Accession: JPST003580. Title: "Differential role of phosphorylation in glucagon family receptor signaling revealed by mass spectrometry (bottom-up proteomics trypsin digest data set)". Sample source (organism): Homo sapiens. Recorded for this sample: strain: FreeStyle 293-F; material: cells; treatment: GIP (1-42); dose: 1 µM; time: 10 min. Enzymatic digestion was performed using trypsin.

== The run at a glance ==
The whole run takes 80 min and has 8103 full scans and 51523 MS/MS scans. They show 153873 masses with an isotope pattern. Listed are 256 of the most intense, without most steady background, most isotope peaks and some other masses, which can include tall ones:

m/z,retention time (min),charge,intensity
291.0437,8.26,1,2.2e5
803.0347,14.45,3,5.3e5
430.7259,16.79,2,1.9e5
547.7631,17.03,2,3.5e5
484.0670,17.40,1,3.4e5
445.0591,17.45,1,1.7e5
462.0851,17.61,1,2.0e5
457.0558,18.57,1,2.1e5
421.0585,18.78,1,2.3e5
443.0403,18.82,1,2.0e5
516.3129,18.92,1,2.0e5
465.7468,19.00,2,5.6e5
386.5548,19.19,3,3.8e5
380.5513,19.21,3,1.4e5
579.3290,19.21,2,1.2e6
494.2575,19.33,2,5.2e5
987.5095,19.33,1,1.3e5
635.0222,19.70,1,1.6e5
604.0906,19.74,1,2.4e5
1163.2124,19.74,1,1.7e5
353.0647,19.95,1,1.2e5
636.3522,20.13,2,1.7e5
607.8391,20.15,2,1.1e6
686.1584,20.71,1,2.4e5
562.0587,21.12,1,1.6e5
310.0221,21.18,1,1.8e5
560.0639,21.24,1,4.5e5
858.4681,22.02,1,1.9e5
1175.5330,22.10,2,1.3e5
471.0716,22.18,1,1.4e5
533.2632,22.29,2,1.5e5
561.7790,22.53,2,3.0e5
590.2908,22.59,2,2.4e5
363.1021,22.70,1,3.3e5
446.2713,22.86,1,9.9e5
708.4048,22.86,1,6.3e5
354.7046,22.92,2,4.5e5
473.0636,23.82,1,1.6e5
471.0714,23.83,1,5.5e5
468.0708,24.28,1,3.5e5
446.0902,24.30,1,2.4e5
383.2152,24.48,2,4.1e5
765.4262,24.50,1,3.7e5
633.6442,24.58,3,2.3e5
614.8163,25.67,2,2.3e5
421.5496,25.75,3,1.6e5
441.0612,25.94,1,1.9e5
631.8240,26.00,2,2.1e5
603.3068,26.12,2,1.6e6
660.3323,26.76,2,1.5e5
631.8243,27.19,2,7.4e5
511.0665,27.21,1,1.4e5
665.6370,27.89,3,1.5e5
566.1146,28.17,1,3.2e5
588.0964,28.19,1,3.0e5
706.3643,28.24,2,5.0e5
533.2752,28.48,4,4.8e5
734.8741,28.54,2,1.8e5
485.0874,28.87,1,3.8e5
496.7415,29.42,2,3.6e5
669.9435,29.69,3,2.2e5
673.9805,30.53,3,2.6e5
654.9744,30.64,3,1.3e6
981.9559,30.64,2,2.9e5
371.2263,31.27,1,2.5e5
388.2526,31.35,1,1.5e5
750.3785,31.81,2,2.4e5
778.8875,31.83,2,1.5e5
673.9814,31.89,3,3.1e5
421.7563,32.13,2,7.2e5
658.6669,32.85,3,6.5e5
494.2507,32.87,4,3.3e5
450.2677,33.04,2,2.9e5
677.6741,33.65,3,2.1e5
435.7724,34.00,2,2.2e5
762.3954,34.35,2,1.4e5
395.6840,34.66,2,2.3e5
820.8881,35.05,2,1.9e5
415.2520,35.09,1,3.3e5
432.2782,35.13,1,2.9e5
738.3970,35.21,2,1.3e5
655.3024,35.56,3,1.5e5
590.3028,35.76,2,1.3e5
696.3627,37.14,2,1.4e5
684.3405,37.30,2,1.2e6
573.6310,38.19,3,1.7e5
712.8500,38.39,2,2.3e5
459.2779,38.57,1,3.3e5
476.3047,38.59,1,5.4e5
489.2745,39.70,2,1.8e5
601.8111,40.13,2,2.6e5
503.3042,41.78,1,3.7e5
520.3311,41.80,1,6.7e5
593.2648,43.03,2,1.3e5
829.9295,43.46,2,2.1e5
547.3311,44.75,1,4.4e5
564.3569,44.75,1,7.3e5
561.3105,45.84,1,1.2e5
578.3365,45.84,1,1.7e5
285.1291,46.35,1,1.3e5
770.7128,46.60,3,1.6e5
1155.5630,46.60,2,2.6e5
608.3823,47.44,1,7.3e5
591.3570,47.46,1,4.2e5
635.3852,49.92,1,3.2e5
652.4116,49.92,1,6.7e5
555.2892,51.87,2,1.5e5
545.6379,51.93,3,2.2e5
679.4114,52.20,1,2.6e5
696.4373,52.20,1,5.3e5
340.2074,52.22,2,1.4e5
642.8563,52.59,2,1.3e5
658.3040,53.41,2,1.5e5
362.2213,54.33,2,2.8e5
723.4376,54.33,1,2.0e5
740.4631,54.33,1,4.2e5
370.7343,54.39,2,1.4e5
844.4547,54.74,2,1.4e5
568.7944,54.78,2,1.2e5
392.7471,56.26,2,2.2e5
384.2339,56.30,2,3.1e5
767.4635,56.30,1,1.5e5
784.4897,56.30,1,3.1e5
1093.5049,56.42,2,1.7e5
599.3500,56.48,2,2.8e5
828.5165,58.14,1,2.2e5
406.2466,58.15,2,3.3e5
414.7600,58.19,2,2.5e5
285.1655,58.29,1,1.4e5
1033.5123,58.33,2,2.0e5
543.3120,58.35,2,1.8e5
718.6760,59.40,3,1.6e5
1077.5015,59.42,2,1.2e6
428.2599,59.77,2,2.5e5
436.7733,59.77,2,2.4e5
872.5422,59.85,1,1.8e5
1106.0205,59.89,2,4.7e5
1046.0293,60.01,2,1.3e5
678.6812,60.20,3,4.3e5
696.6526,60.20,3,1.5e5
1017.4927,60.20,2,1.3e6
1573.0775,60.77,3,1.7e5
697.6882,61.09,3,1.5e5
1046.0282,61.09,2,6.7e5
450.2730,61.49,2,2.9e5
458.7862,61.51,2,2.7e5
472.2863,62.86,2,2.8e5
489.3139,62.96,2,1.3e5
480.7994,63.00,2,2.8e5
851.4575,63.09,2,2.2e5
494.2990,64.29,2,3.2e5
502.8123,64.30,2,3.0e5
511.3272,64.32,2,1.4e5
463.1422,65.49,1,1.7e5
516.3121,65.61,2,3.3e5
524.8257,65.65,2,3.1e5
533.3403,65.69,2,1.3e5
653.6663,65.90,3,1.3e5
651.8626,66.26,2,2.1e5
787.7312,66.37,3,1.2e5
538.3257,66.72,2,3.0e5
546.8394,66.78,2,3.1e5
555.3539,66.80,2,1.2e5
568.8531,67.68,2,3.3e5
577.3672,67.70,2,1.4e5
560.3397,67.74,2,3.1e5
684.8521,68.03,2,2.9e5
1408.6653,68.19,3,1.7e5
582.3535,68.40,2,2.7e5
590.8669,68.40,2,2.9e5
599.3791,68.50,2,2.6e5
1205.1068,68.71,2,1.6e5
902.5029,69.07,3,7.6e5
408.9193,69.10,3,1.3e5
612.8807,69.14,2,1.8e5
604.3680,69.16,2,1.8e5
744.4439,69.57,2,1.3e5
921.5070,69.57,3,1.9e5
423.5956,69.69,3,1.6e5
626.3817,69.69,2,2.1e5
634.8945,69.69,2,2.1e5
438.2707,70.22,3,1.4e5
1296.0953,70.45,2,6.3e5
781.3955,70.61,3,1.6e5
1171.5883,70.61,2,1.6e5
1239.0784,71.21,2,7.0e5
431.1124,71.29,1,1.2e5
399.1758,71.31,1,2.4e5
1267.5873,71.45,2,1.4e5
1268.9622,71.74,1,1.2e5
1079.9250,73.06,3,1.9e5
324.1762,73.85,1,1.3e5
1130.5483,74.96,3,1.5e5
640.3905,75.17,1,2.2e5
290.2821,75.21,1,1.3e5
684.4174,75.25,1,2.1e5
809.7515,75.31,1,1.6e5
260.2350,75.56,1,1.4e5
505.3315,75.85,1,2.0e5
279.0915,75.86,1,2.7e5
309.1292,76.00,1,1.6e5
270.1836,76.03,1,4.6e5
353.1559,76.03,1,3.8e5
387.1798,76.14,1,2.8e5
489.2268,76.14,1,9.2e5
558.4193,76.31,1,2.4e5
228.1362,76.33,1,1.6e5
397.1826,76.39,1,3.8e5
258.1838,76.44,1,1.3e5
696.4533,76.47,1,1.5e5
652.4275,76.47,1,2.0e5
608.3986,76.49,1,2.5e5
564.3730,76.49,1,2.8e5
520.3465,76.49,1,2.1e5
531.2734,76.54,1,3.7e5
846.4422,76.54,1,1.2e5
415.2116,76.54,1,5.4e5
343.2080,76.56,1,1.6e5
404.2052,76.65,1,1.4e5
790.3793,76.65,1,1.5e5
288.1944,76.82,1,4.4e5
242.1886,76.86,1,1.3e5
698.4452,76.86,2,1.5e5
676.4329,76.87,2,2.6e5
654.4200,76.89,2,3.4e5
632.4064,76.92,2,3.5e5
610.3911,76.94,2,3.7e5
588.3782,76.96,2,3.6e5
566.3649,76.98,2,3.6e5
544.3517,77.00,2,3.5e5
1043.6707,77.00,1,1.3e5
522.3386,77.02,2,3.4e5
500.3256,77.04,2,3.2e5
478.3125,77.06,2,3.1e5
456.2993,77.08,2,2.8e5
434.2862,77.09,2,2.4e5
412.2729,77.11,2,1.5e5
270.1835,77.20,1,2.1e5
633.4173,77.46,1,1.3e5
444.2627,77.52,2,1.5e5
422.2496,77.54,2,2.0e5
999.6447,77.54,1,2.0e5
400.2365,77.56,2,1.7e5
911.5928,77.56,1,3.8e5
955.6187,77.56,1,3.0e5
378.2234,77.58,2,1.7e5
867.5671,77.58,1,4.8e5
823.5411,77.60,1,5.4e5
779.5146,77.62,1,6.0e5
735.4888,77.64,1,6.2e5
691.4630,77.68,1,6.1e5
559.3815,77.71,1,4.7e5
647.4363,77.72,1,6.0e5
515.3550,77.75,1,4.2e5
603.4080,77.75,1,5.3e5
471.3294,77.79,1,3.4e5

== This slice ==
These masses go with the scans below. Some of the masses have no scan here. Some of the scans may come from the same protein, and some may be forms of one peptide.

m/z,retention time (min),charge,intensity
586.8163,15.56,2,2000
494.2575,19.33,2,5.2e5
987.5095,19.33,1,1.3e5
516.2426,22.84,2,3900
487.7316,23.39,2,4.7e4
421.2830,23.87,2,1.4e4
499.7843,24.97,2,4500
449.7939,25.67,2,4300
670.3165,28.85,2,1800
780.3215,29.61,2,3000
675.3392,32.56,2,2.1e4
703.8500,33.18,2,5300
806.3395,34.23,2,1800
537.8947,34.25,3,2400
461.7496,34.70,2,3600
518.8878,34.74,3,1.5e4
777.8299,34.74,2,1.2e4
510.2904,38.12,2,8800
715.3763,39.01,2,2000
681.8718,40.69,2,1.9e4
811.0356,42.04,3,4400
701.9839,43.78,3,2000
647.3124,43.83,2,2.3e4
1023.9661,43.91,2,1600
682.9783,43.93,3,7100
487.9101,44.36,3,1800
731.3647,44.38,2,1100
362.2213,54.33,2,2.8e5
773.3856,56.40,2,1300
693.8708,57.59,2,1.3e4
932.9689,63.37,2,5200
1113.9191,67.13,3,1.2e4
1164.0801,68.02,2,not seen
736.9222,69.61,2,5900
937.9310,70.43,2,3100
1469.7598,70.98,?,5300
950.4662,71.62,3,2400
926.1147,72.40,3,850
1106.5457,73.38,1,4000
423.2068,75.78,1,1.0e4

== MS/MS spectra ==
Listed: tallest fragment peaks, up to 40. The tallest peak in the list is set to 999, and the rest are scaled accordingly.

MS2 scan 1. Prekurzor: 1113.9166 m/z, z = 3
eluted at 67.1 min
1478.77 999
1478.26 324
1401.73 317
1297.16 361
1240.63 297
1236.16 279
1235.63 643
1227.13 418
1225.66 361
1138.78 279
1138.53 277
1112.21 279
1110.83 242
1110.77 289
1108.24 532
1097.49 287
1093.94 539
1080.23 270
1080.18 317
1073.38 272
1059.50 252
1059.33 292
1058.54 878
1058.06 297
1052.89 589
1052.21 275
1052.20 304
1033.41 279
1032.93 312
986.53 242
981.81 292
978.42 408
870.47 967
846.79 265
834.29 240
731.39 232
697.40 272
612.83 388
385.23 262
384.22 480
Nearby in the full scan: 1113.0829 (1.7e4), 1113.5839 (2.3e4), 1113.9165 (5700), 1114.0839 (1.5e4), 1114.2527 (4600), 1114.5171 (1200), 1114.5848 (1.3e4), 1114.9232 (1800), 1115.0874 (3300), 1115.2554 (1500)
Assignment: AIAQPGPILPSHLN[+0.9840]SFIDENPSGLPIGEALDR
Assignment confidence: very low
Other candidates: AIAQPGPILPSHLNSFIDEN[+0.9840]PSGLPIGEALDR, very low
Source protein: Probable helicase with zinc finger domain (HELZ, P42694), if the peptide is right
Assigned peaks, taking the likeliest candidate:
ion	m/z
y28++	1478.77
y8	870.47
b20++	1058.54
b24++	1235.63
precursor-NH3+++	1108.24
b4	384.22
b24-NH3++	1227.13
y12++	612.83
y26++	1401.73

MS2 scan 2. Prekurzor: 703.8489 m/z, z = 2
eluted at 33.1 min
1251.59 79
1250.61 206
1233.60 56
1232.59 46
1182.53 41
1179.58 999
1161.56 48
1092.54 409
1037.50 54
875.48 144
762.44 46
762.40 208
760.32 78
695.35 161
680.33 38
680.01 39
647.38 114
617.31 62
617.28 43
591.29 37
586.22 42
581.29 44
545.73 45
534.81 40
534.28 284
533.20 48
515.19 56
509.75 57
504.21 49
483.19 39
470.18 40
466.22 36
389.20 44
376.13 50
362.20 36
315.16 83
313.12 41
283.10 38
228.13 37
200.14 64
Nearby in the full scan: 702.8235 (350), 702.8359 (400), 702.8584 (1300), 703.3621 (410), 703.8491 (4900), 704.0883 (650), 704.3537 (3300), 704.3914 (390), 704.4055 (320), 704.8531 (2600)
Assignment: [+57.0215]-VASGC[+57.0215]LDINSSVK
Assignment confidence: moderate
Source protein: Propionyl-CoA carboxylase beta chain, mitochondrial (PCCB, P05166), if the peptide is right
Assigned peaks:
ion	m/z
y11	1179.58
y10	1092.54
y5	534.28
y7	762.40
y12	1250.61
precursor-NH3++	695.35
y8	875.48
y6	647.38
b3	315.16
b7	760.32
a2	200.14
y9-NH3++	509.75
y12-NH3	1233.60
ASGC[+57.0215] internal	376.13
y11-H2O	1161.56
y12-H2O	1232.59
y11-H2O++	581.29
b2	228.13

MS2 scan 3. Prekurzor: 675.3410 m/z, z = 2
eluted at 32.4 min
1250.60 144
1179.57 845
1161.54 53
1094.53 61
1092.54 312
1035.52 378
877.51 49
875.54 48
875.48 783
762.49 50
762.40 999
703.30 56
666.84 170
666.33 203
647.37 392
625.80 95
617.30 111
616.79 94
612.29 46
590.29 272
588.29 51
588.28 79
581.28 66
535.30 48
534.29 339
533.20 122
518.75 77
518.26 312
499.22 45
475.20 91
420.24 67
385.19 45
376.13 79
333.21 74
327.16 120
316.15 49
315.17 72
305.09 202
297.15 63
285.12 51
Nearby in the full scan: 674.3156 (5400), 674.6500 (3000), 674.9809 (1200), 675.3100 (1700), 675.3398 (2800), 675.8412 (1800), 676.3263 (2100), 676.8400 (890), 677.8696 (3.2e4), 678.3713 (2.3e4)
Assignment: VASGC[+57.0215]LDINSSVK
Assignment confidence: very high
Source protein: Propionyl-CoA carboxylase beta chain, mitochondrial (PCCB, P05166)
Assigned peaks:
ion	m/z
y7	762.40
y11	1179.57
y8	875.48
y6	647.37
y9	1035.52
y5	534.29
y9++	518.26
y10	1092.54
y11++	590.29
precursor-H2O++	666.33
SGC[+57.0215] internal	305.09
y12	1250.60
y12-NH3++	617.30
y12++	625.80
y12-H2O++	616.79
b5	475.20
b6	588.28
ASGC[+57.0215] internal	376.13
y3	333.21
b4	315.17
y4	420.24
y11-H2O++	581.28
b4-H2O	297.15
b7	703.30
y11-H2O	1161.54

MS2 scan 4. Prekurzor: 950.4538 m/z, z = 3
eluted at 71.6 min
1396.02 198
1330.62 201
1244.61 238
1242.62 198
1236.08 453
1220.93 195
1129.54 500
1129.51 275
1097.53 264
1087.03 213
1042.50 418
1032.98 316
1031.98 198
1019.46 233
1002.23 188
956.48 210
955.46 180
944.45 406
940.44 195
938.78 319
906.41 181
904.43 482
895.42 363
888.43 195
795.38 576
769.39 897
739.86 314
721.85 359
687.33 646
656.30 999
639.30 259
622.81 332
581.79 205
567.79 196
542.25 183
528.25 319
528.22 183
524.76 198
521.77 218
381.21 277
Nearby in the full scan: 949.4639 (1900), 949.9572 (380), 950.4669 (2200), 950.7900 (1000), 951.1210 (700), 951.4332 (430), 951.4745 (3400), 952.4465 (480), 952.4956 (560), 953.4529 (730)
Assignment: no reliable match

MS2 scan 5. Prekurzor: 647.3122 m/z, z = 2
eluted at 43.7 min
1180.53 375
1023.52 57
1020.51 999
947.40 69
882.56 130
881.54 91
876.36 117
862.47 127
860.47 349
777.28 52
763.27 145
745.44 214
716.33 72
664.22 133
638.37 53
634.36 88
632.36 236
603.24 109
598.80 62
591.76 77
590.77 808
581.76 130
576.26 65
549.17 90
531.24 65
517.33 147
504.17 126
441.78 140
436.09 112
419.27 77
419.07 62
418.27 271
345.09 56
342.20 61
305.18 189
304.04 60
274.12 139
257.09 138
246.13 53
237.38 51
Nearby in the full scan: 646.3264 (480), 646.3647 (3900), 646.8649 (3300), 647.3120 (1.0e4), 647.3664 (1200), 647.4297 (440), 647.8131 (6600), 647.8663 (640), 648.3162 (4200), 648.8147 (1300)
Assignment: IC[+57.0215]C[+57.0215]DLDVLASK
Assignment confidence: very high
Source protein: Propionyl-CoA carboxylase beta chain, mitochondrial (PCCB, P05166)
Assigned peaks:
ion	m/z
y9	1020.51
y10++	590.77
y10	1180.53
y8	860.47
y4	418.27
y6	632.36
y7	745.44
y3	305.18
y5	517.33
b2	274.12
y10-H2O++	581.76
C[+57.0215]DLD internal	504.17
b7	876.36
C[+57.0215]C[+57.0215]D internal	436.09
b4	549.17
a2	246.13
b6	777.28

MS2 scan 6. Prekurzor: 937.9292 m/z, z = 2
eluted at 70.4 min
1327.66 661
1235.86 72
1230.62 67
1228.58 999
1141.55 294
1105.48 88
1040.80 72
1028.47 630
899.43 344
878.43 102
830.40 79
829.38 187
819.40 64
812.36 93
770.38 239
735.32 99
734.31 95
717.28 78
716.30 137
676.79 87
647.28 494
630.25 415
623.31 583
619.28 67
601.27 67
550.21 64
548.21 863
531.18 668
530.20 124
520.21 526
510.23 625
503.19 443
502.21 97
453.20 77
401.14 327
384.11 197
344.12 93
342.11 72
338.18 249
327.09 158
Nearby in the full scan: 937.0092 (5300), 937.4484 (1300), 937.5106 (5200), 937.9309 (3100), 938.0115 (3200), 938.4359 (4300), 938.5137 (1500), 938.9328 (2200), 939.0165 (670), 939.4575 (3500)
Assignment: NGD[+57.0215]GFVSLEEFLGDYR
Assignment confidence: low
Other candidates: [+57.0215]-NGDGFVSLEEFLGDYR, very low
Source protein: Reticulocalbin-2 (RCN2, Q14257), if the peptide is right
Assigned peaks, taking the likeliest candidate:
ion	m/z
y10	1228.58
b5	548.21
b5-NH3	531.18
y11	1327.66
y8	1028.47
y4	510.23
y5	623.31
a5	520.21
b6	647.28
b6-NH3	630.25
y7	899.43
b4	401.14
y9	1141.55
y2	338.18
y6	770.38
b4-NH3	384.11
b8-H2O	829.38
b3-NH3	327.09
b7-H2O	716.30
b5-H2O	530.20
b7	734.31
b3	344.12
b10	1105.48
b7-NH3	717.28
a6	619.28

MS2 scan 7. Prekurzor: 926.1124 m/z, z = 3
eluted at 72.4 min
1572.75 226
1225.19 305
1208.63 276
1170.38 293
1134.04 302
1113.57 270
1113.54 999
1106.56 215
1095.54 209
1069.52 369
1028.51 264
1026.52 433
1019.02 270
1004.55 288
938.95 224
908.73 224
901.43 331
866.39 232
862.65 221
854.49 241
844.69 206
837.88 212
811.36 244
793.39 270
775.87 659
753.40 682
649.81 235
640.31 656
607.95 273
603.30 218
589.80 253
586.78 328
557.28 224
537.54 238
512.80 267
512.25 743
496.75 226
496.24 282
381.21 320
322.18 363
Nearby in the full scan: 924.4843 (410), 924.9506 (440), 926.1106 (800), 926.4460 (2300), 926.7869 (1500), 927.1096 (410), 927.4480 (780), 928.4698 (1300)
Assignment: KIDLDSDGFLTESELSSWIQMSFK
Assignment confidence: high
Source protein: Reticulocalbin-2 (RCN2, Q14257)
Assigned peaks:
ion	m/z
y9	1113.54
y4	512.25
y6	753.40
b14++	775.87
y5	640.31
y8	1026.52
y3	381.21
b9++	496.24
y10-H2O	1208.63
y9++	557.28
b11++	603.30
y9-H2O	1095.54

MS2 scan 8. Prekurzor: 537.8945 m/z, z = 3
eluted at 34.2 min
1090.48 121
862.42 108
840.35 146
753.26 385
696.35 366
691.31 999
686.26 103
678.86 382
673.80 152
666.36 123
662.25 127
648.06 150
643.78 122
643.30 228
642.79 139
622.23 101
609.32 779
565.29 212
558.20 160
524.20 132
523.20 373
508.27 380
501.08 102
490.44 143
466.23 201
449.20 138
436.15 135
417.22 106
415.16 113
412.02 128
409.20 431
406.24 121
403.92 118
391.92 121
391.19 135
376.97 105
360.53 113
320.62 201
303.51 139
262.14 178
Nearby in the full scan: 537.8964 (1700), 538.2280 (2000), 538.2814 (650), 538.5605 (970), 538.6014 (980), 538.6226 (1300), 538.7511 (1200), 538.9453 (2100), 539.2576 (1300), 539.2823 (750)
Assignment: DDPH[+57.0215]AC[+57.0215]YSTVFDK
Assignment confidence: high
Source protein: Albumin (ALB, P02769, Bos taurus), a common contaminant
Assigned peaks:
ion	m/z
y11++	691.31
y5	609.32
y3	409.20
b6	753.26
y4	508.27
PH[+57.0215]AC[+57.0215] internal	523.20
y6	696.35
y2	262.14
y10++	642.79
y3-H2O	391.19
y9	1090.48
PH[+57.0215]AC[+57.0215]Y internal	686.26

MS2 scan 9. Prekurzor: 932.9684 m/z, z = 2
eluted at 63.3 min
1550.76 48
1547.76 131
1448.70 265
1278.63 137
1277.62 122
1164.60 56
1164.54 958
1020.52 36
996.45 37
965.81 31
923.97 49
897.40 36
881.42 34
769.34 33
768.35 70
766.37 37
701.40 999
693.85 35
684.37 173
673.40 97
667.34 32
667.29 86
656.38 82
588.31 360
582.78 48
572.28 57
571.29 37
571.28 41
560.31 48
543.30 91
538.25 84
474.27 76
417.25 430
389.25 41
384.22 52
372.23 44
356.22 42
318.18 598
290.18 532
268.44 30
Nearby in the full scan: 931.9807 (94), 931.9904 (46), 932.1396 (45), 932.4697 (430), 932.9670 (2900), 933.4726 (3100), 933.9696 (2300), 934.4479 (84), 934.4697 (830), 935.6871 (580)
Assignment: [+57.0215]-LFVGNLPADITEDEFK
Assignment confidence: moderate
Source protein: Splicing factor, proline- and glutamine-rich (SFPQ, P23246), if the peptide is right
Assigned peaks:
ion	m/z
b6	701.40
y10	1164.54
b2	318.18
a2	290.18
b3	417.25
b5	588.31
y13	1448.70
b6-NH3	684.37
y11 13C	1278.63
y14	1547.76
y11	1277.62
a6	673.40
y5	667.29
y4	538.25
b4	474.27
y6	768.35
VGNL internal	384.22
precursor-H2O++	923.97
y10++	582.78
a3	389.25
y8	996.45
b5-NH3	571.29
y7	881.42

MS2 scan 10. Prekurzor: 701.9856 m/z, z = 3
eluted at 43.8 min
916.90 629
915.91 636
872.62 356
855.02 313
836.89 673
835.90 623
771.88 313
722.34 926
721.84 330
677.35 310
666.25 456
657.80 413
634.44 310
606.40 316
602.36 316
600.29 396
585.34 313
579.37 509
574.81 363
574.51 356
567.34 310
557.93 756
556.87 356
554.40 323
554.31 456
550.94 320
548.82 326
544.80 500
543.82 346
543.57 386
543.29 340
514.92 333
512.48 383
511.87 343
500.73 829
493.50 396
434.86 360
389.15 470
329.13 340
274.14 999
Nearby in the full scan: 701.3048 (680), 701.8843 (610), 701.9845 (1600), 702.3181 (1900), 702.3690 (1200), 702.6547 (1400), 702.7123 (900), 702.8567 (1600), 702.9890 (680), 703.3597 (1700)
Assignment: HPHDIID[+57.0215]DINSGAVEC[+57.0215]PAS
Assignment confidence: very low
Other candidates: HPHDIIDD[+57.0215]INSGAVEC[+57.0215]PAS, very low; HPH[+57.0215]DIIDDINSGAVEC[+57.0215]PAS, very low
Source protein: Large ribosomal subunit protein uL11 (RPL12, P30050), if the peptide is right
Assigned peaks, taking the likeliest candidate:
ion	m/z
y3	274.14
b8++	500.73
b16++	915.91
b15++	835.90
b11++	657.80
b5	600.29
C[+57.0215]PA internal	329.13
b13++	721.84

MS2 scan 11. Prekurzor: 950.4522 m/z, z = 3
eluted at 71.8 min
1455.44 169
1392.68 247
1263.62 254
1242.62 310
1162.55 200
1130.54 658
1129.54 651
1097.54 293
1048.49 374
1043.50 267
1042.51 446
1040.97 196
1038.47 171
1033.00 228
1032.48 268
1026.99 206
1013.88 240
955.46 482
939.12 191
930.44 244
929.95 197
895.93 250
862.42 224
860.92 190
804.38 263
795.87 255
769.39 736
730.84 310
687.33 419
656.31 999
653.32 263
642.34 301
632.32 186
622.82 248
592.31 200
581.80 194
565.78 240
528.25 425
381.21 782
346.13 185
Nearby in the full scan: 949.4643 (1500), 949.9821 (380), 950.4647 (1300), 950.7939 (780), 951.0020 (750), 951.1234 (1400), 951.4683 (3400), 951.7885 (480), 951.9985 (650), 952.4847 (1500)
Assignment: [+57.0215]-KIDLDSDGFLTESELSSWIQM[+15.9949]SFK
Assignment confidence: very low
Source protein: Reticulocalbin-2 (RCN2, Q14257), if the peptide is right
Assigned peaks:
ion	m/z
y5	656.31
y3	381.21
y6	769.39
y9 13C	1130.54
y9	1129.54
y7	955.46
y8	1042.51
y4	528.25
b12-H2O++	687.33
b9	1048.49
b13-H2O++	730.84
y10	1242.62
b5	642.34
b19++	1097.54
b18-NH3++	1032.48
b14++	804.38
b14-NH3++	795.87
b16-NH3++	895.93
b11-H2O++	622.82
y5-CH4SO	592.31
b18++	1040.97
b15++	860.92
ESE internal	346.13

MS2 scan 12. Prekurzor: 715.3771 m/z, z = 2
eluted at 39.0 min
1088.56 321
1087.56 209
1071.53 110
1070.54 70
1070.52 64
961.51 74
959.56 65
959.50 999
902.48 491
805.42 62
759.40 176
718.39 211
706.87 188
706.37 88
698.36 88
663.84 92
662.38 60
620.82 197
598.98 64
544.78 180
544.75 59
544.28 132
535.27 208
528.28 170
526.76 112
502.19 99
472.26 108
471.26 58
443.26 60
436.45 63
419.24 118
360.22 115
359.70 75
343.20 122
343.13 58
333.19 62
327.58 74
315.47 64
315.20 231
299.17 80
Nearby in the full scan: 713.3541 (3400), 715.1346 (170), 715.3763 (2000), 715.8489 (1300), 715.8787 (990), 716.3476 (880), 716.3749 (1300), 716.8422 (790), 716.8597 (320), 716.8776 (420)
Assignment: ATGLQGPSPTTFPR
Assignment confidence: high
Source protein: Decreased expression in renal and prostate cancer protein (DERPC, P0CG12)
Assigned peaks:
ion	m/z
y9	959.50
y8	902.48
a4	315.20
y6	718.39
y10	1087.56
y10-H2O++	535.27
y12-NH3++	620.82
precursor-NH3++	706.87
b6	528.28
y10++	544.28
b4	343.20
y3	419.24
precursor-H2O++	706.37
y10-NH3	1070.52
y7	805.42
b5	471.26

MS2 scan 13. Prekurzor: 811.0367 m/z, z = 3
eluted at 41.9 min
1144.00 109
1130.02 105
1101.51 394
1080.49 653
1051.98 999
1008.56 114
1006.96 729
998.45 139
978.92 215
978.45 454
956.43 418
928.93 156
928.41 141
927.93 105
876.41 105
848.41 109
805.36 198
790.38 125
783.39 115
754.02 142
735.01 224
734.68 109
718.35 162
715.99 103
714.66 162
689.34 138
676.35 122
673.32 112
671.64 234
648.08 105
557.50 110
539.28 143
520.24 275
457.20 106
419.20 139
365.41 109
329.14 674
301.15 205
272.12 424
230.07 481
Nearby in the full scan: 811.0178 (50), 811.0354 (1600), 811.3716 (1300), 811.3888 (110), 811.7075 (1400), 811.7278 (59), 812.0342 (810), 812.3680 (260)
Assignment: GDVFTC[+57.0215]SVM[+57.0215]HEALHNHYTQK
Assignment confidence: very low
Other candidates: [+57.0215]-GDVFTC[+57.0215]SVMHEALHNHYTQK, very low
Assigned peaks, taking the likeliest candidate:
ion	m/z
y16++	1006.96
y17++	1080.49
b3	272.12
y15++	956.43
b5	520.24
precursor-NH3+++	805.36
y4	539.28
b4	419.20
y16-NH3++	998.45
y11++	689.34
y6	790.38
y5	676.35
y14++	876.41
y18++	1130.02

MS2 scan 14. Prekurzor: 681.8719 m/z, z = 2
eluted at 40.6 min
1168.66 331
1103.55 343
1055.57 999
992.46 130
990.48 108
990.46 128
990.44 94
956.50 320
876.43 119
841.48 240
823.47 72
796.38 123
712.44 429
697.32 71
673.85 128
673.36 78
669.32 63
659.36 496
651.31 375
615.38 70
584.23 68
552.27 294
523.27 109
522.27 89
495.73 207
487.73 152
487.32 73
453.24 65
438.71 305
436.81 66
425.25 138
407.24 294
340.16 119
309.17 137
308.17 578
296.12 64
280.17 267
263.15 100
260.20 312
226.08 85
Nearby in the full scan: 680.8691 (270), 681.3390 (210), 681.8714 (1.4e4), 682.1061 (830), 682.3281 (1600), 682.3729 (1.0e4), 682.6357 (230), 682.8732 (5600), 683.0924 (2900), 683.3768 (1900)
Assignment: [+57.0215]-HLVDEPQNLIK
Assignment confidence: moderate
Other candidates: H[+57.0215]LVDEPQNLIK, very low
Source protein: Albumin (ALB, P02769, Bos taurus), a common contaminant
Assigned peaks, taking the likeliest candidate:
ion	m/z
y9	1055.57
b2	308.17
y6	712.44
b5	651.31
b9	1103.55
y10	1168.66
y8	956.50
y2	260.20
b7++	438.71
b3	407.24
b9++	552.27
a2	280.17
y7	841.48
b8++	495.73
b8	990.46
PQN internal	340.16
b7	876.43
b4	522.27
precursor-NH3++	673.36
y4	487.32
y7-H2O	823.47
y5	615.38

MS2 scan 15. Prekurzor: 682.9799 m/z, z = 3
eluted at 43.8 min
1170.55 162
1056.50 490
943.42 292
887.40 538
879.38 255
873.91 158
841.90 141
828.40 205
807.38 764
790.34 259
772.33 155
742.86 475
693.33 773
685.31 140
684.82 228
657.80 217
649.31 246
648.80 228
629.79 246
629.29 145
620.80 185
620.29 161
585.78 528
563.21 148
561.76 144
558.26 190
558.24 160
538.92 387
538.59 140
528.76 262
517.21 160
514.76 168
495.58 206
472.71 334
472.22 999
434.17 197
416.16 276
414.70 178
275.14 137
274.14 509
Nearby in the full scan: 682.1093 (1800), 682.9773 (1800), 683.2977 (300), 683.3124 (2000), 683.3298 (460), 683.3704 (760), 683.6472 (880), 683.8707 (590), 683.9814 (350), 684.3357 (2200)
Assignment: HPHDIIDDINSGAVEC[+57.0215]PAS
Assignment confidence: very high
Source protein: Large ribosomal subunit protein uL11 (RPL12, P30050)
Assigned peaks:
ion	m/z
b8++	472.22
b13++	693.33
b15++	807.38
b16++	887.40
b10++	585.78
y3	274.14
b9	1056.50
b14++	742.86
b8	943.42
y4-H2O	416.16
b9++	528.76
y8	790.34
b12-NH3++	649.31
b13-NH3++	684.82
b12-H2O++	648.80
b12++	657.80
b7	828.40
y4	434.17
b11-H2O++ 13C	620.80
b7++	414.70
b10	1170.55
b11-H2O++	620.29
y8-H2O	772.33
y5	563.21
b11++	629.29

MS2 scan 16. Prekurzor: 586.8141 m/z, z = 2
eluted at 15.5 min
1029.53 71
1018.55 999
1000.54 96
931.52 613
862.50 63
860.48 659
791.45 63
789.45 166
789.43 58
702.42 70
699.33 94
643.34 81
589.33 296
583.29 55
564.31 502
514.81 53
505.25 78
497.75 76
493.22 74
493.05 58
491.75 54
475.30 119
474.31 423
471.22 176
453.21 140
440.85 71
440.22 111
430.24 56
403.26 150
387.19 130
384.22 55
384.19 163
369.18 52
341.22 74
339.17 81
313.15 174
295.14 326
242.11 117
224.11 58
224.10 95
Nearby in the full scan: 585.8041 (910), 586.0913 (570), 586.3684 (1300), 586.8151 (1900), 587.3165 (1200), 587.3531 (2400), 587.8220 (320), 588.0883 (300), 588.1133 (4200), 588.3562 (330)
Assignment: QAAEALDAAK[+57.0215]K
Assignment confidence: very low
Source protein: Intestinal-type alkaline phosphatase (ALPI, P09923), if the peptide is right
Assigned peaks:
ion	m/z
y4	474.31
y5	589.33
b5	471.22
y3	403.26
b5-H2O	453.21
b7	699.33
b10-NH3++	505.25
y6	702.42

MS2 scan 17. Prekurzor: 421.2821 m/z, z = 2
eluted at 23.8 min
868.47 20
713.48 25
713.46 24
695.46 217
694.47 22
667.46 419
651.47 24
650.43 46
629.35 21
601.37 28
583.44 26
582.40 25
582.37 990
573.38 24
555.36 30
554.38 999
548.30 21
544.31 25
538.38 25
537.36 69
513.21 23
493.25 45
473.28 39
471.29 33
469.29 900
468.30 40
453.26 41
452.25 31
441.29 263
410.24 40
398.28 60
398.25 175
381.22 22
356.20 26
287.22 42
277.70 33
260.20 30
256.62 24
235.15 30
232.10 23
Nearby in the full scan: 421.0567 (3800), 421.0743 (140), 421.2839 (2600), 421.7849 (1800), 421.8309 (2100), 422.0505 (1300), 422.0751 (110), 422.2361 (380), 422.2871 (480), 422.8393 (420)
Assignment: RLQAIIK
Assignment confidence: high
Source protein: Reticulocalbin-2 (RCN2, Q14257) (or a close relative)
Assigned peaks:
ion	m/z
a5	554.38
b5	582.37
b4	469.29
a6	667.46
a4	441.29
b6	695.46
b3	398.25
b4-NH3	452.25
b4++	235.15
y2	260.20
b3-NH3	381.22

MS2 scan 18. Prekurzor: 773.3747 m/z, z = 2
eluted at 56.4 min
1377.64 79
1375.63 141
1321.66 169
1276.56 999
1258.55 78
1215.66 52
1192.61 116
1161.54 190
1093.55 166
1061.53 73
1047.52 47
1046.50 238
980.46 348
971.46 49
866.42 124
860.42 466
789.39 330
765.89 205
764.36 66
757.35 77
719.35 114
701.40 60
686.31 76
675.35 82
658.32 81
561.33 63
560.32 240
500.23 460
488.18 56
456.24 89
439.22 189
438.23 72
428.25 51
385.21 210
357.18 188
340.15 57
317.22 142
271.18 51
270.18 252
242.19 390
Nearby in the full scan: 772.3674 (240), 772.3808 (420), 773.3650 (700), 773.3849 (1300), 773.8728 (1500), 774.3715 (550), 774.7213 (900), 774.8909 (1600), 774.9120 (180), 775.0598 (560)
Assignment: [+57.0215]-IVDDWANDGWGLK
Assignment confidence: high
Source protein: Calnexin (CANX, P27824)
Assigned peaks:
ion	m/z
y11	1276.56
y8	860.42
b4	500.23
a2	242.19
y7	789.39
b2	270.18
y5	560.32
y9	1046.50
b3	385.21
y10	1161.54
y3	317.22
y12	1375.63
y6	675.35
y6-NH3	658.32
y11-H2O	1258.55
b6	757.35
b5	686.31
precursor-H2O++	764.36
DDWA internal	488.18

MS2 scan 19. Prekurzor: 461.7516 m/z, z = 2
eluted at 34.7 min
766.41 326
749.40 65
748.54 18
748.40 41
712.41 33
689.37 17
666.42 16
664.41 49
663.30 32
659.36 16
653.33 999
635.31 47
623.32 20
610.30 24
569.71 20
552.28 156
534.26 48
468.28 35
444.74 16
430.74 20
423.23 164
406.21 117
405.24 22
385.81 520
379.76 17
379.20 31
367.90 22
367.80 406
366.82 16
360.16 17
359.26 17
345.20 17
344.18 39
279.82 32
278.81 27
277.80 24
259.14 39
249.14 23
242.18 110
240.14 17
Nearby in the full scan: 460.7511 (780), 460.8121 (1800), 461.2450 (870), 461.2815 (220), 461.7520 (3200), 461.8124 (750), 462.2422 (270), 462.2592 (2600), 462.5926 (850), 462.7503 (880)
Assignment: RIDSYLR
Assignment confidence: very low
Other candidates: RLDSYLR, very low
Source protein: Chloride intracellular channel protein 3 (CLIC3, O95833) (or a close relative), if the peptide is right
Assigned peaks, taking the likeliest candidate:
ion	m/z
y5	653.33
y6	766.41
b5	635.31
b6	748.40

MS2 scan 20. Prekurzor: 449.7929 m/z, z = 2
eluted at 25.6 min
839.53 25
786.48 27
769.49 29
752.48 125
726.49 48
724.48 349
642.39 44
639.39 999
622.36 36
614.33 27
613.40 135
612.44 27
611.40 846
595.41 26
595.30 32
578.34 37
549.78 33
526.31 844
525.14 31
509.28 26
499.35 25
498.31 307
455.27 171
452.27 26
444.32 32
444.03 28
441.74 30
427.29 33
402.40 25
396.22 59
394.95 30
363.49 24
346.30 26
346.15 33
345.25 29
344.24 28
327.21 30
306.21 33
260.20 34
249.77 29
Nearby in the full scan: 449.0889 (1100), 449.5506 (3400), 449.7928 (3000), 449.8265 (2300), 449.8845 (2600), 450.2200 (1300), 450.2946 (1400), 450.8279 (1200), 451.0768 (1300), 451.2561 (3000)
Against scan 17, this peptide measures about 57.02 Da heavier. Shared peaks include scan 17's y2. Moved by the same mass: that scan's b3 to 455.27, b4 to 526.31, b5 to 639.39, b6 to 752.48.
Assignment: [+57.0215]-RLQAIIK
Assignment confidence: low
Source protein: Reticulocalbin-2 (RCN2, Q14257) (or a close relative), if the peptide is right
Assigned peaks:
ion	m/z
b5	639.39
a5	611.40
b4	526.31
a6	724.48
a4	498.31
b3	455.27
b6	752.48
b5-NH3	622.36
y2	260.20
y4	444.32
b2	327.21
b4-NH3	509.28

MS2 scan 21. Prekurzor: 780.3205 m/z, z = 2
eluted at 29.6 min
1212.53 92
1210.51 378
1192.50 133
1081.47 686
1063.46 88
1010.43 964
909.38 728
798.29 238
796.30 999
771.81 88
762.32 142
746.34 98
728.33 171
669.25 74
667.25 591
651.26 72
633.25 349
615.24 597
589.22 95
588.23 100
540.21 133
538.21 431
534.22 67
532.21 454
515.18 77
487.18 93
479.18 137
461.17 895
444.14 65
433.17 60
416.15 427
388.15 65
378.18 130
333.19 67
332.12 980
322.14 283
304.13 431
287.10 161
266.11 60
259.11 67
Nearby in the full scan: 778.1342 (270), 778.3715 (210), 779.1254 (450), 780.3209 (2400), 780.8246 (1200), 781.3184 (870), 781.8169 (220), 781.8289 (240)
Assignment: E[+57.0215]YEATLEEC[+57.0215]C[+57.0215]AK
Assignment confidence: very low
Other candidates: [+57.0215]-EYEATLEEC[+57.0215]C[+57.0215]AK, very low
Source protein: Albumin (ALB, P02769, Bos taurus), a common contaminant, if the peptide is right
Assigned peaks, taking the likeliest candidate:
ion	m/z
y6	796.30
b2-H2O	332.12
y8	1010.43
b3-H2O	461.17
y7	909.38
y9	1081.47
y5	667.25
b4-H2O	532.21
y4	538.21
y10	1210.51
b5-H2O	633.25
a2	322.14
b3	479.18
y10-H2O	1192.50
y3	378.18
b6-H2O	746.34
y9-H2O	1063.46
precursor-NH3++	771.81
b5	651.26

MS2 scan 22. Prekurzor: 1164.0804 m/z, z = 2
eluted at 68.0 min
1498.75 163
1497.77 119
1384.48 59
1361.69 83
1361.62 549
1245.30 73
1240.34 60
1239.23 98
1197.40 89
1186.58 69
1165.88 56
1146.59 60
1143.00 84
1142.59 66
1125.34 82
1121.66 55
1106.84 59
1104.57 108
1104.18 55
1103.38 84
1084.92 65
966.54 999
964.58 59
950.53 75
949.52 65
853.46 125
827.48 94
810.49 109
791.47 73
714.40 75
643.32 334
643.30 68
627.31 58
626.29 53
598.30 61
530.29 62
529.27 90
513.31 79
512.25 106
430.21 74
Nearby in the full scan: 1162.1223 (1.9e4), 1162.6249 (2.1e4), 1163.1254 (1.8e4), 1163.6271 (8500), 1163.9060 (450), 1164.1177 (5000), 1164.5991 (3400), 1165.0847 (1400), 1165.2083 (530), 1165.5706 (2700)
Assignment: [+57.0215]-GPAFVNPLIPESPEEEELFR
Assignment confidence: very low
Source protein: Acyl-coenzyme A thioesterase 9, mitochondrial (ACOT9, Q9Y305), if the peptide is right
Assigned peaks:
ion	m/z
b9	966.54
y11	1361.62
b6	643.32
b8	853.46
b5	529.27
b9-NH3 13C	950.53
b4	430.21
b9-NH3	949.52
b6-NH3	626.29

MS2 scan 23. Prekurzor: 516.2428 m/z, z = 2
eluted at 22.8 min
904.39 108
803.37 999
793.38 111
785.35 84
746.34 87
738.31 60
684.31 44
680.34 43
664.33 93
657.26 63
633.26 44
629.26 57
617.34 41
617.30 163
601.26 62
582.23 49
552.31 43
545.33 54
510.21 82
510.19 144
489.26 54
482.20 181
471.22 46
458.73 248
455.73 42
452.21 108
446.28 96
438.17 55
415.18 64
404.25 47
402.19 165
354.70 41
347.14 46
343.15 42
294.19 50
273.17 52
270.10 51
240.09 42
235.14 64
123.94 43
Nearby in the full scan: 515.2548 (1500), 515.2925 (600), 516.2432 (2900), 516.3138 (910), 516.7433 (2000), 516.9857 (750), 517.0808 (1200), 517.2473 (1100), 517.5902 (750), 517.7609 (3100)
Assignment: DLGEEH[+57.0215]FK
Assignment confidence: low
Other candidates: DLGEE[+57.0215]HFK, very low
Source protein: Albumin (ALB, P02769, Bos taurus), a common contaminant, if the peptide is right
Assigned peaks, taking the likeliest candidate:
ion	m/z
y6	803.37
y7++	458.73
y6++	402.19
y4	617.30
GEEH[+57.0215] internal	510.19
y5	746.34
y6-H2O	785.35
b4	415.18
b6	738.31
y2	294.19

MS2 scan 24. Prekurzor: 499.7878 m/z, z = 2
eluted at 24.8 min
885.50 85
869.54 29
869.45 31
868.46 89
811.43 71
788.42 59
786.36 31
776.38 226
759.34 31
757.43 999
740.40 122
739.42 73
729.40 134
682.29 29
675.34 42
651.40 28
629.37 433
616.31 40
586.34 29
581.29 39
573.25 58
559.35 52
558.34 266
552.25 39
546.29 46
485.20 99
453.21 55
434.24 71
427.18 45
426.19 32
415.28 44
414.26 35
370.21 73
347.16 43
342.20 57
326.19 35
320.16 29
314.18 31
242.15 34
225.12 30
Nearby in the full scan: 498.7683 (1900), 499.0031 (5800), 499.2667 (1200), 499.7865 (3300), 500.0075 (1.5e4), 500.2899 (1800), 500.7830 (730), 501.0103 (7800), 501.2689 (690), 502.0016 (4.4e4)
Assignment: LQQAGNVLR
Assignment confidence: very high
Source protein: UPF0449 protein C19orf25 (C19orf25, Q9UFG5)
Assigned peaks:
ion	m/z
y7	757.43
y6	629.37
y5	558.34
y7-NH3	740.40
y8-NH3	868.46
y8	885.50
b3	370.21
b2	242.15
b2-NH3	225.12

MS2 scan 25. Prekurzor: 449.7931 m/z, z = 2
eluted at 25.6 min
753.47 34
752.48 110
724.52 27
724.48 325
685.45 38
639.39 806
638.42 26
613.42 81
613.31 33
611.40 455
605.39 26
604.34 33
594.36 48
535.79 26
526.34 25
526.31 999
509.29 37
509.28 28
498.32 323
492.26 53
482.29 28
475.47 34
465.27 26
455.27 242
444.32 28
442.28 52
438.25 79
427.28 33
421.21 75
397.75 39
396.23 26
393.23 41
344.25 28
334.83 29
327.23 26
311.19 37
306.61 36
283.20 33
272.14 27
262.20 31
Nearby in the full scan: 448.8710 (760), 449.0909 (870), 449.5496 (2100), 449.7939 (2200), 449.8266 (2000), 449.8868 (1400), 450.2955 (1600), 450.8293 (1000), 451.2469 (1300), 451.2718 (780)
Compared with scan 17, this peptide measures about 57.02 Da heavier. Shifted by that mass: that scan's b3 to 455.27, b4 to 526.31, b5 to 639.39, b6 to 752.48.
Assignment: [+57.0215]-RLQAIIK
Assignment confidence: moderate
Source protein: Reticulocalbin-2 (RCN2, Q14257) (or a close relative), if the peptide is right
Assigned peaks:
ion	m/z
b4	526.31
b5	639.39
a5	611.40
a6	724.48
a4	498.32
b3	455.27
b6	752.48
b3-NH3	438.25
y6	685.45
b5-H2O++	311.19
b4-NH3	509.29
a3	427.28
y4	444.32

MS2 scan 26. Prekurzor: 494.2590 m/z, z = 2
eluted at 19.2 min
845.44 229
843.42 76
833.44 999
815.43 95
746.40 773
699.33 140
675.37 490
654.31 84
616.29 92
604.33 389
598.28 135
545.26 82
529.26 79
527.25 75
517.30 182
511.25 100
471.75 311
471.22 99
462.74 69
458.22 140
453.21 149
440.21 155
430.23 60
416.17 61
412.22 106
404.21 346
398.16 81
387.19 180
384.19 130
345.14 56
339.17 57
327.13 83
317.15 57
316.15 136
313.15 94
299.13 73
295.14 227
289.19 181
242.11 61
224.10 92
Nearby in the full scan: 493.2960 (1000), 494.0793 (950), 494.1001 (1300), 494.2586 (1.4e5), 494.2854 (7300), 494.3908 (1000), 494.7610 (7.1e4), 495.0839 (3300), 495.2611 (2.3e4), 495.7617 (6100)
Assignment: QAAEALDAAK
Assignment confidence: high
Source protein: Intestinal-type alkaline phosphatase (ALPI, P09923)
Assigned peaks:
ion	m/z
y4	404.21
y5	517.30
y3	289.19
y4-NH3	387.19
b5-H2O	453.21
b7	699.33
b5	471.22
y9++	430.23

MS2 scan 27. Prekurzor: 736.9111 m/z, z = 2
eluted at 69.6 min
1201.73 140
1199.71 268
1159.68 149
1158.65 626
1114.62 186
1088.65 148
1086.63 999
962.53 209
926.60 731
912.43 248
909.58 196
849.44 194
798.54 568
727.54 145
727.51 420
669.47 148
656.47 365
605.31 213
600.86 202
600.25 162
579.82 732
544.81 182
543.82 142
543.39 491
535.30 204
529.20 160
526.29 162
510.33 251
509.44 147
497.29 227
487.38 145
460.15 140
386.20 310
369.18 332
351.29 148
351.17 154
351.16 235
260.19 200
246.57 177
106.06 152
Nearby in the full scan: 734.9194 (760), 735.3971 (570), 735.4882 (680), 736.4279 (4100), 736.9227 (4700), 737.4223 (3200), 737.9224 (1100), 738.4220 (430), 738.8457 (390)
Assignment: [+57.0215]-ESLC[+57.0215]QAALGLILK
Assignment confidence: low
Other candidates: E[+57.0215]SLC[+57.0215]QAALGLILK, very low
Source protein: Methylcrotonoyl-CoA carboxylase subunit alpha, mitochondrial (MCCC1, Q96RQ3), if the peptide is right
Assigned peaks, taking the likeliest candidate:
ion	m/z
y10	1086.63
y9	926.60
y8	798.54
y5	543.39
y7	727.51
y6	656.47
y11	1199.71
b8-H2O	912.43
y10-NH3++	535.30
y9-NH3	909.58
y10++	543.82

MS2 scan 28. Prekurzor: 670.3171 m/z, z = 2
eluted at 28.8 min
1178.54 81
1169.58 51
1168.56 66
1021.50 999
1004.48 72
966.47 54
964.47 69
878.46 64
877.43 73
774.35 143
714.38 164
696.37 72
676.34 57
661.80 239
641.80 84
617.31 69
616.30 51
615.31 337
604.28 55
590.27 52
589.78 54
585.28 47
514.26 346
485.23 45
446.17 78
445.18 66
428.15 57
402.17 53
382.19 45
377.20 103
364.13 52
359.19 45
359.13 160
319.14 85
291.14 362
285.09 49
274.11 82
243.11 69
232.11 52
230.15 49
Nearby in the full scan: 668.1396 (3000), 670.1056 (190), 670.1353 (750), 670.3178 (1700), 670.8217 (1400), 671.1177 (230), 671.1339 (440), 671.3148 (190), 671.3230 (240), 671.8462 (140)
Assignment: [+57.0215]-NFGSYVTHETK
Assignment confidence: high
Source protein: Dynein light chain 1, cytoplasmic (DYNLL1, P63167) (or a close relative)
Assigned peaks:
ion	m/z
y9	1021.50
a2	291.14
y4	514.26
y5	615.31
precursor-NH3++	661.80
y6	714.38
b3-NH3	359.13
y3	377.20
b2	319.14
b4-NH3	446.17
y7	877.43
y6-H2O	696.37
y9-NH3	1004.48
y8	964.47
b4-H2O	445.18
y10	1168.56
y2-H2O	230.15
y3-H2O	359.19

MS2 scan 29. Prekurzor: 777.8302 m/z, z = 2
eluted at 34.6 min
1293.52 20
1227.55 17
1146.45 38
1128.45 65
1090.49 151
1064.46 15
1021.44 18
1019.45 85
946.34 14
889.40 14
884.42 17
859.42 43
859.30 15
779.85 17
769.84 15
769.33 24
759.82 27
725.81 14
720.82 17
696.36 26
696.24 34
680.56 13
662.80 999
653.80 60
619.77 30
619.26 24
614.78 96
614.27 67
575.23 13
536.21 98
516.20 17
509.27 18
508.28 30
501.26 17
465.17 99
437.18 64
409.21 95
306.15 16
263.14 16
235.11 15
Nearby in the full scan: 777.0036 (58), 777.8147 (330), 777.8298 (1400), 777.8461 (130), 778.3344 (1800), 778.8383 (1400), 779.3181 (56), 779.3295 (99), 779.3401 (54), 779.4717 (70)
Relative to scan 8, this peptide measures about 57.02 Da lighter. Shared peaks include that scan's y3, y4, y6 and y9. Moved by the same mass, divided by the ion's charge: that scan's b6 to 696.24, y10++ to 614.27, y11++ to 662.80.
Assignment: DDPHAC[+57.0215]YSTVFDK
Assignment confidence: very high
Source protein: Albumin (ALB, P02769, Bos taurus), a common contaminant
Assigned peaks:
ion	m/z
y11++	662.80
y9	1090.49
b4	465.17
b5	536.21
y10++ 13C	614.78
y3	409.21
y8	1019.45
y10++	614.27
b10-H2O	1128.45
a4	437.18
y11-H2O++	653.80
y7	859.42
b10	1146.45
b6	696.24
y4	508.28
y6	696.36
b11	1293.52
y10	1227.55
PHA internal	306.15
b7	859.30
b8	946.34

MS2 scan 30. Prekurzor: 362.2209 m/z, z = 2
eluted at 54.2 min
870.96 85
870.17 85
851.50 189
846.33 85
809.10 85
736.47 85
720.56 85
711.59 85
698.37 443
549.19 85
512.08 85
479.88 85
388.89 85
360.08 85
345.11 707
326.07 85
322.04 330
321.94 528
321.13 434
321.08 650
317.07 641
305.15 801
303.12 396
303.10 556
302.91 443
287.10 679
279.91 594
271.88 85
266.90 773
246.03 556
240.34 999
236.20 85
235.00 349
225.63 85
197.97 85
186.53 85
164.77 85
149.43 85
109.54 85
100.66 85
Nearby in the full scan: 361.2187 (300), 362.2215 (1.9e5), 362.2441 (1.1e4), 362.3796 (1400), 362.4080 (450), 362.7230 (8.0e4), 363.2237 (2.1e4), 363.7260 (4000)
Assignment: unknown

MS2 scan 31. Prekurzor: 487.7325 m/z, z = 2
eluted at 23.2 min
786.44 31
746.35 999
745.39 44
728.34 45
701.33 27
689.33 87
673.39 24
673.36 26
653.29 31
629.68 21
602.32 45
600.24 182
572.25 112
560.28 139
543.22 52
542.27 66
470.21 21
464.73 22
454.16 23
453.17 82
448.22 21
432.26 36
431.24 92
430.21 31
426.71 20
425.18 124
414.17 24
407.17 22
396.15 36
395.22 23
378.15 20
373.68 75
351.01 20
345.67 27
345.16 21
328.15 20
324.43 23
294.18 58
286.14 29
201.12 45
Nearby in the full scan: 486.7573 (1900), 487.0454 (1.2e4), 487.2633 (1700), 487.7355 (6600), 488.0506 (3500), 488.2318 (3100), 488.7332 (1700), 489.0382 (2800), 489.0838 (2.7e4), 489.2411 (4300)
Assignment: DLGEEHFK
Assignment confidence: very high
Source protein: Albumin (ALB, P02769, Bos taurus), a common contaminant
Assigned peaks:
ion	m/z
y6	746.35
y4	560.28
y3	431.24
y5	689.33
GEEH internal	453.17
y6++	373.68
y4-H2O	542.27
y2	294.18
a2	201.12
y6-H2O	728.34
y7++	430.21
b3	286.14
EHF internal	414.17
y5++	345.16

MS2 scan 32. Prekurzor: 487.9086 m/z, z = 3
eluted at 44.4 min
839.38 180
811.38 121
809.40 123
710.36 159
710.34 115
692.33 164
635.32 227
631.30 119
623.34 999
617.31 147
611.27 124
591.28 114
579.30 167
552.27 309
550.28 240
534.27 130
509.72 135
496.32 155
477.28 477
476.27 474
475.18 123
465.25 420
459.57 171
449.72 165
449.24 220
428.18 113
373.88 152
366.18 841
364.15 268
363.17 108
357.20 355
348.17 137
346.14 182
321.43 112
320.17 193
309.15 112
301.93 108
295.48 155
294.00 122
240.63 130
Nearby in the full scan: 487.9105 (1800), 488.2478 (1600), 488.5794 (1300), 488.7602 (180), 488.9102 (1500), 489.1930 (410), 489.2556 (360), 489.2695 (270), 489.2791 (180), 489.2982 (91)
Assignment: DLHVSTGEFTDLK
Assignment confidence: very high
Source protein: Centromere/kinetochore protein zw10 homolog (ZW10, O43264)
Assigned peaks:
ion	m/z
y5	623.34
b3	366.18
y4	476.27
b4	465.25
b5	552.27
FTD internal	364.15
b6-H2O	635.32
FTD-H2O internal	346.14
b8	839.38
b7-H2O	692.33
y11++	617.31
b3-H2O	348.17
b5-H2O	534.27
y7	809.40
b7	710.34

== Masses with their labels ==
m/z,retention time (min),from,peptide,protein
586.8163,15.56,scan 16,QAAEALDAAK[+57.0215]K (only a guess),"ALPI, if the peptide is right"
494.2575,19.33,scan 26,QAAEALDAAK,ALPI
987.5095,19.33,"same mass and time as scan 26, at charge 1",QAAEALDAAK,ALPI
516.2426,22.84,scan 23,DLGEEH[+57.0215]FK (uncertain),"ALB of Bos taurus, a contaminant, if the peptide is right"
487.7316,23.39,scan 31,DLGEEHFK,"ALB of Bos taurus, a contaminant"
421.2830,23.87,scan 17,RLQAIIK,RCN2 (or a close relative)
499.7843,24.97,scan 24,LQQAGNVLR,C19orf25
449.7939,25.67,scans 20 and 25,[+57.0215]-RLQAIIK (uncertain),"RCN2 (or a close relative), if the peptide is right"
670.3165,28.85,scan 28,[+57.0215]-NFGSYVTHETK,DYNLL1 (or a close relative)
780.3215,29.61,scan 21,E[+57.0215]YEATLEEC[+57.0215]C[+57.0215]AK (only a guess),"ALB of Bos taurus, a contaminant, if the peptide is right"
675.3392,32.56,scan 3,VASGC[+57.0215]LDINSSVK,PCCB
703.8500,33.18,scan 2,[+57.0215]-VASGC[+57.0215]LDINSSVK (uncertain),"PCCB, if the peptide is right"
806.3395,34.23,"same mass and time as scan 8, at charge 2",DDPH[+57.0215]AC[+57.0215]YSTVFDK,"ALB of Bos taurus, a contaminant"
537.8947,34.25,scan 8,DDPH[+57.0215]AC[+57.0215]YSTVFDK,"ALB of Bos taurus, a contaminant"
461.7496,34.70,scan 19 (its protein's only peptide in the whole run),RIDSYLR (only a guess),"CLIC3 (or a close relative), if the peptide is right (rests on one peptide)"
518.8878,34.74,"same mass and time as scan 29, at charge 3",DDPHAC[+57.0215]YSTVFDK,"ALB of Bos taurus, a contaminant"
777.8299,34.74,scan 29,DDPHAC[+57.0215]YSTVFDK,"ALB of Bos taurus, a contaminant"
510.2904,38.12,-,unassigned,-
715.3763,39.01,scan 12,ATGLQGPSPTTFPR,DERPC
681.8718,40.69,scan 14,[+57.0215]-HLVDEPQNLIK (site uncertain),"ALB of Bos taurus, a contaminant"
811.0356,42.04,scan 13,GDVFTC[+57.0215]SVM[+57.0215]HEALHNHYTQK (only a guess),-
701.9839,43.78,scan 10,HPHDIID[+57.0215]DINSGAVEC[+57.0215]PAS (only a guess),"RPL12, if the peptide is right"
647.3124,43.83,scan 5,IC[+57.0215]C[+57.0215]DLDVLASK,PCCB
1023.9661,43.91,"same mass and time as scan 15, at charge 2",HPHDIIDDINSGAVEC[+57.0215]PAS,RPL12
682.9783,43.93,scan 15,HPHDIIDDINSGAVEC[+57.0215]PAS,RPL12
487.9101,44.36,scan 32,DLHVSTGEFTDLK,ZW10
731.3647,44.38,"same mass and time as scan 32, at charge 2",DLHVSTGEFTDLK,ZW10
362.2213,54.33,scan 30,"probably a PEG-type polymer or detergent, one of a series 44.026 Da apart in neutral mass",-
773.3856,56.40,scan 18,[+57.0215]-IVDDWANDGWGLK,CANX
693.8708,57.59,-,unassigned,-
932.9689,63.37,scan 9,[+57.0215]-LFVGNLPADITEDEFK (uncertain),"SFPQ, if the peptide is right"
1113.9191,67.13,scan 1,AIAQPGPILPSHLN[+0.9840]SFIDENPSGLPIGEALDR (only a guess),"HELZ, if the peptide is right"
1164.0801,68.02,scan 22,[+57.0215]-GPAFVNPLIPESPEEEELFR (only a guess),"ACOT9, if the peptide is right"
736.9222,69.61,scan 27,[+57.0215]-ESLC[+57.0215]QAALGLILK (only a guess),"MCCC1, if the peptide is right"
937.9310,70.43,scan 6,NGD[+57.0215]GFVSLEEFLGDYR (uncertain),"RCN2, if the peptide is right"
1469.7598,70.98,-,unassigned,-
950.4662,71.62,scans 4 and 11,[+57.0215]-KIDLDSDGFLTESELSSWIQM[+15.9949]SFK (only a guess),"RCN2, if the peptide is right"
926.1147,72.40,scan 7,KIDLDSDGFLTESELSSWIQMSFK,RCN2
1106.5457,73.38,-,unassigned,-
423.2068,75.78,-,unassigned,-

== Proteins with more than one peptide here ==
- Scans 3 and 5: 2 peptides of Propionyl-CoA carboxylase beta chain, mitochondrial (PCCB, P05166). These scans cover residues 361-373 and 515-525 of its 539 residues. Scan 2 may belong here too.
- Scans 7 and 17: 2 peptides of Reticulocalbin-2 (RCN2, Q14257). These scans cover residues 65-95 of its 317 residues. 1 of the peptides could also come from a close relative. Scans 6, 11, 20 and 25 may belong here too.
- Scans 8, 14, 29 and 31: 3 peptides of Albumin (ALB, P02769, Bos taurus), a common contaminant. These scans cover residues 37-44, 387-399 and 402-412 of its 607 residues. Scans 21 and 23 may belong here too.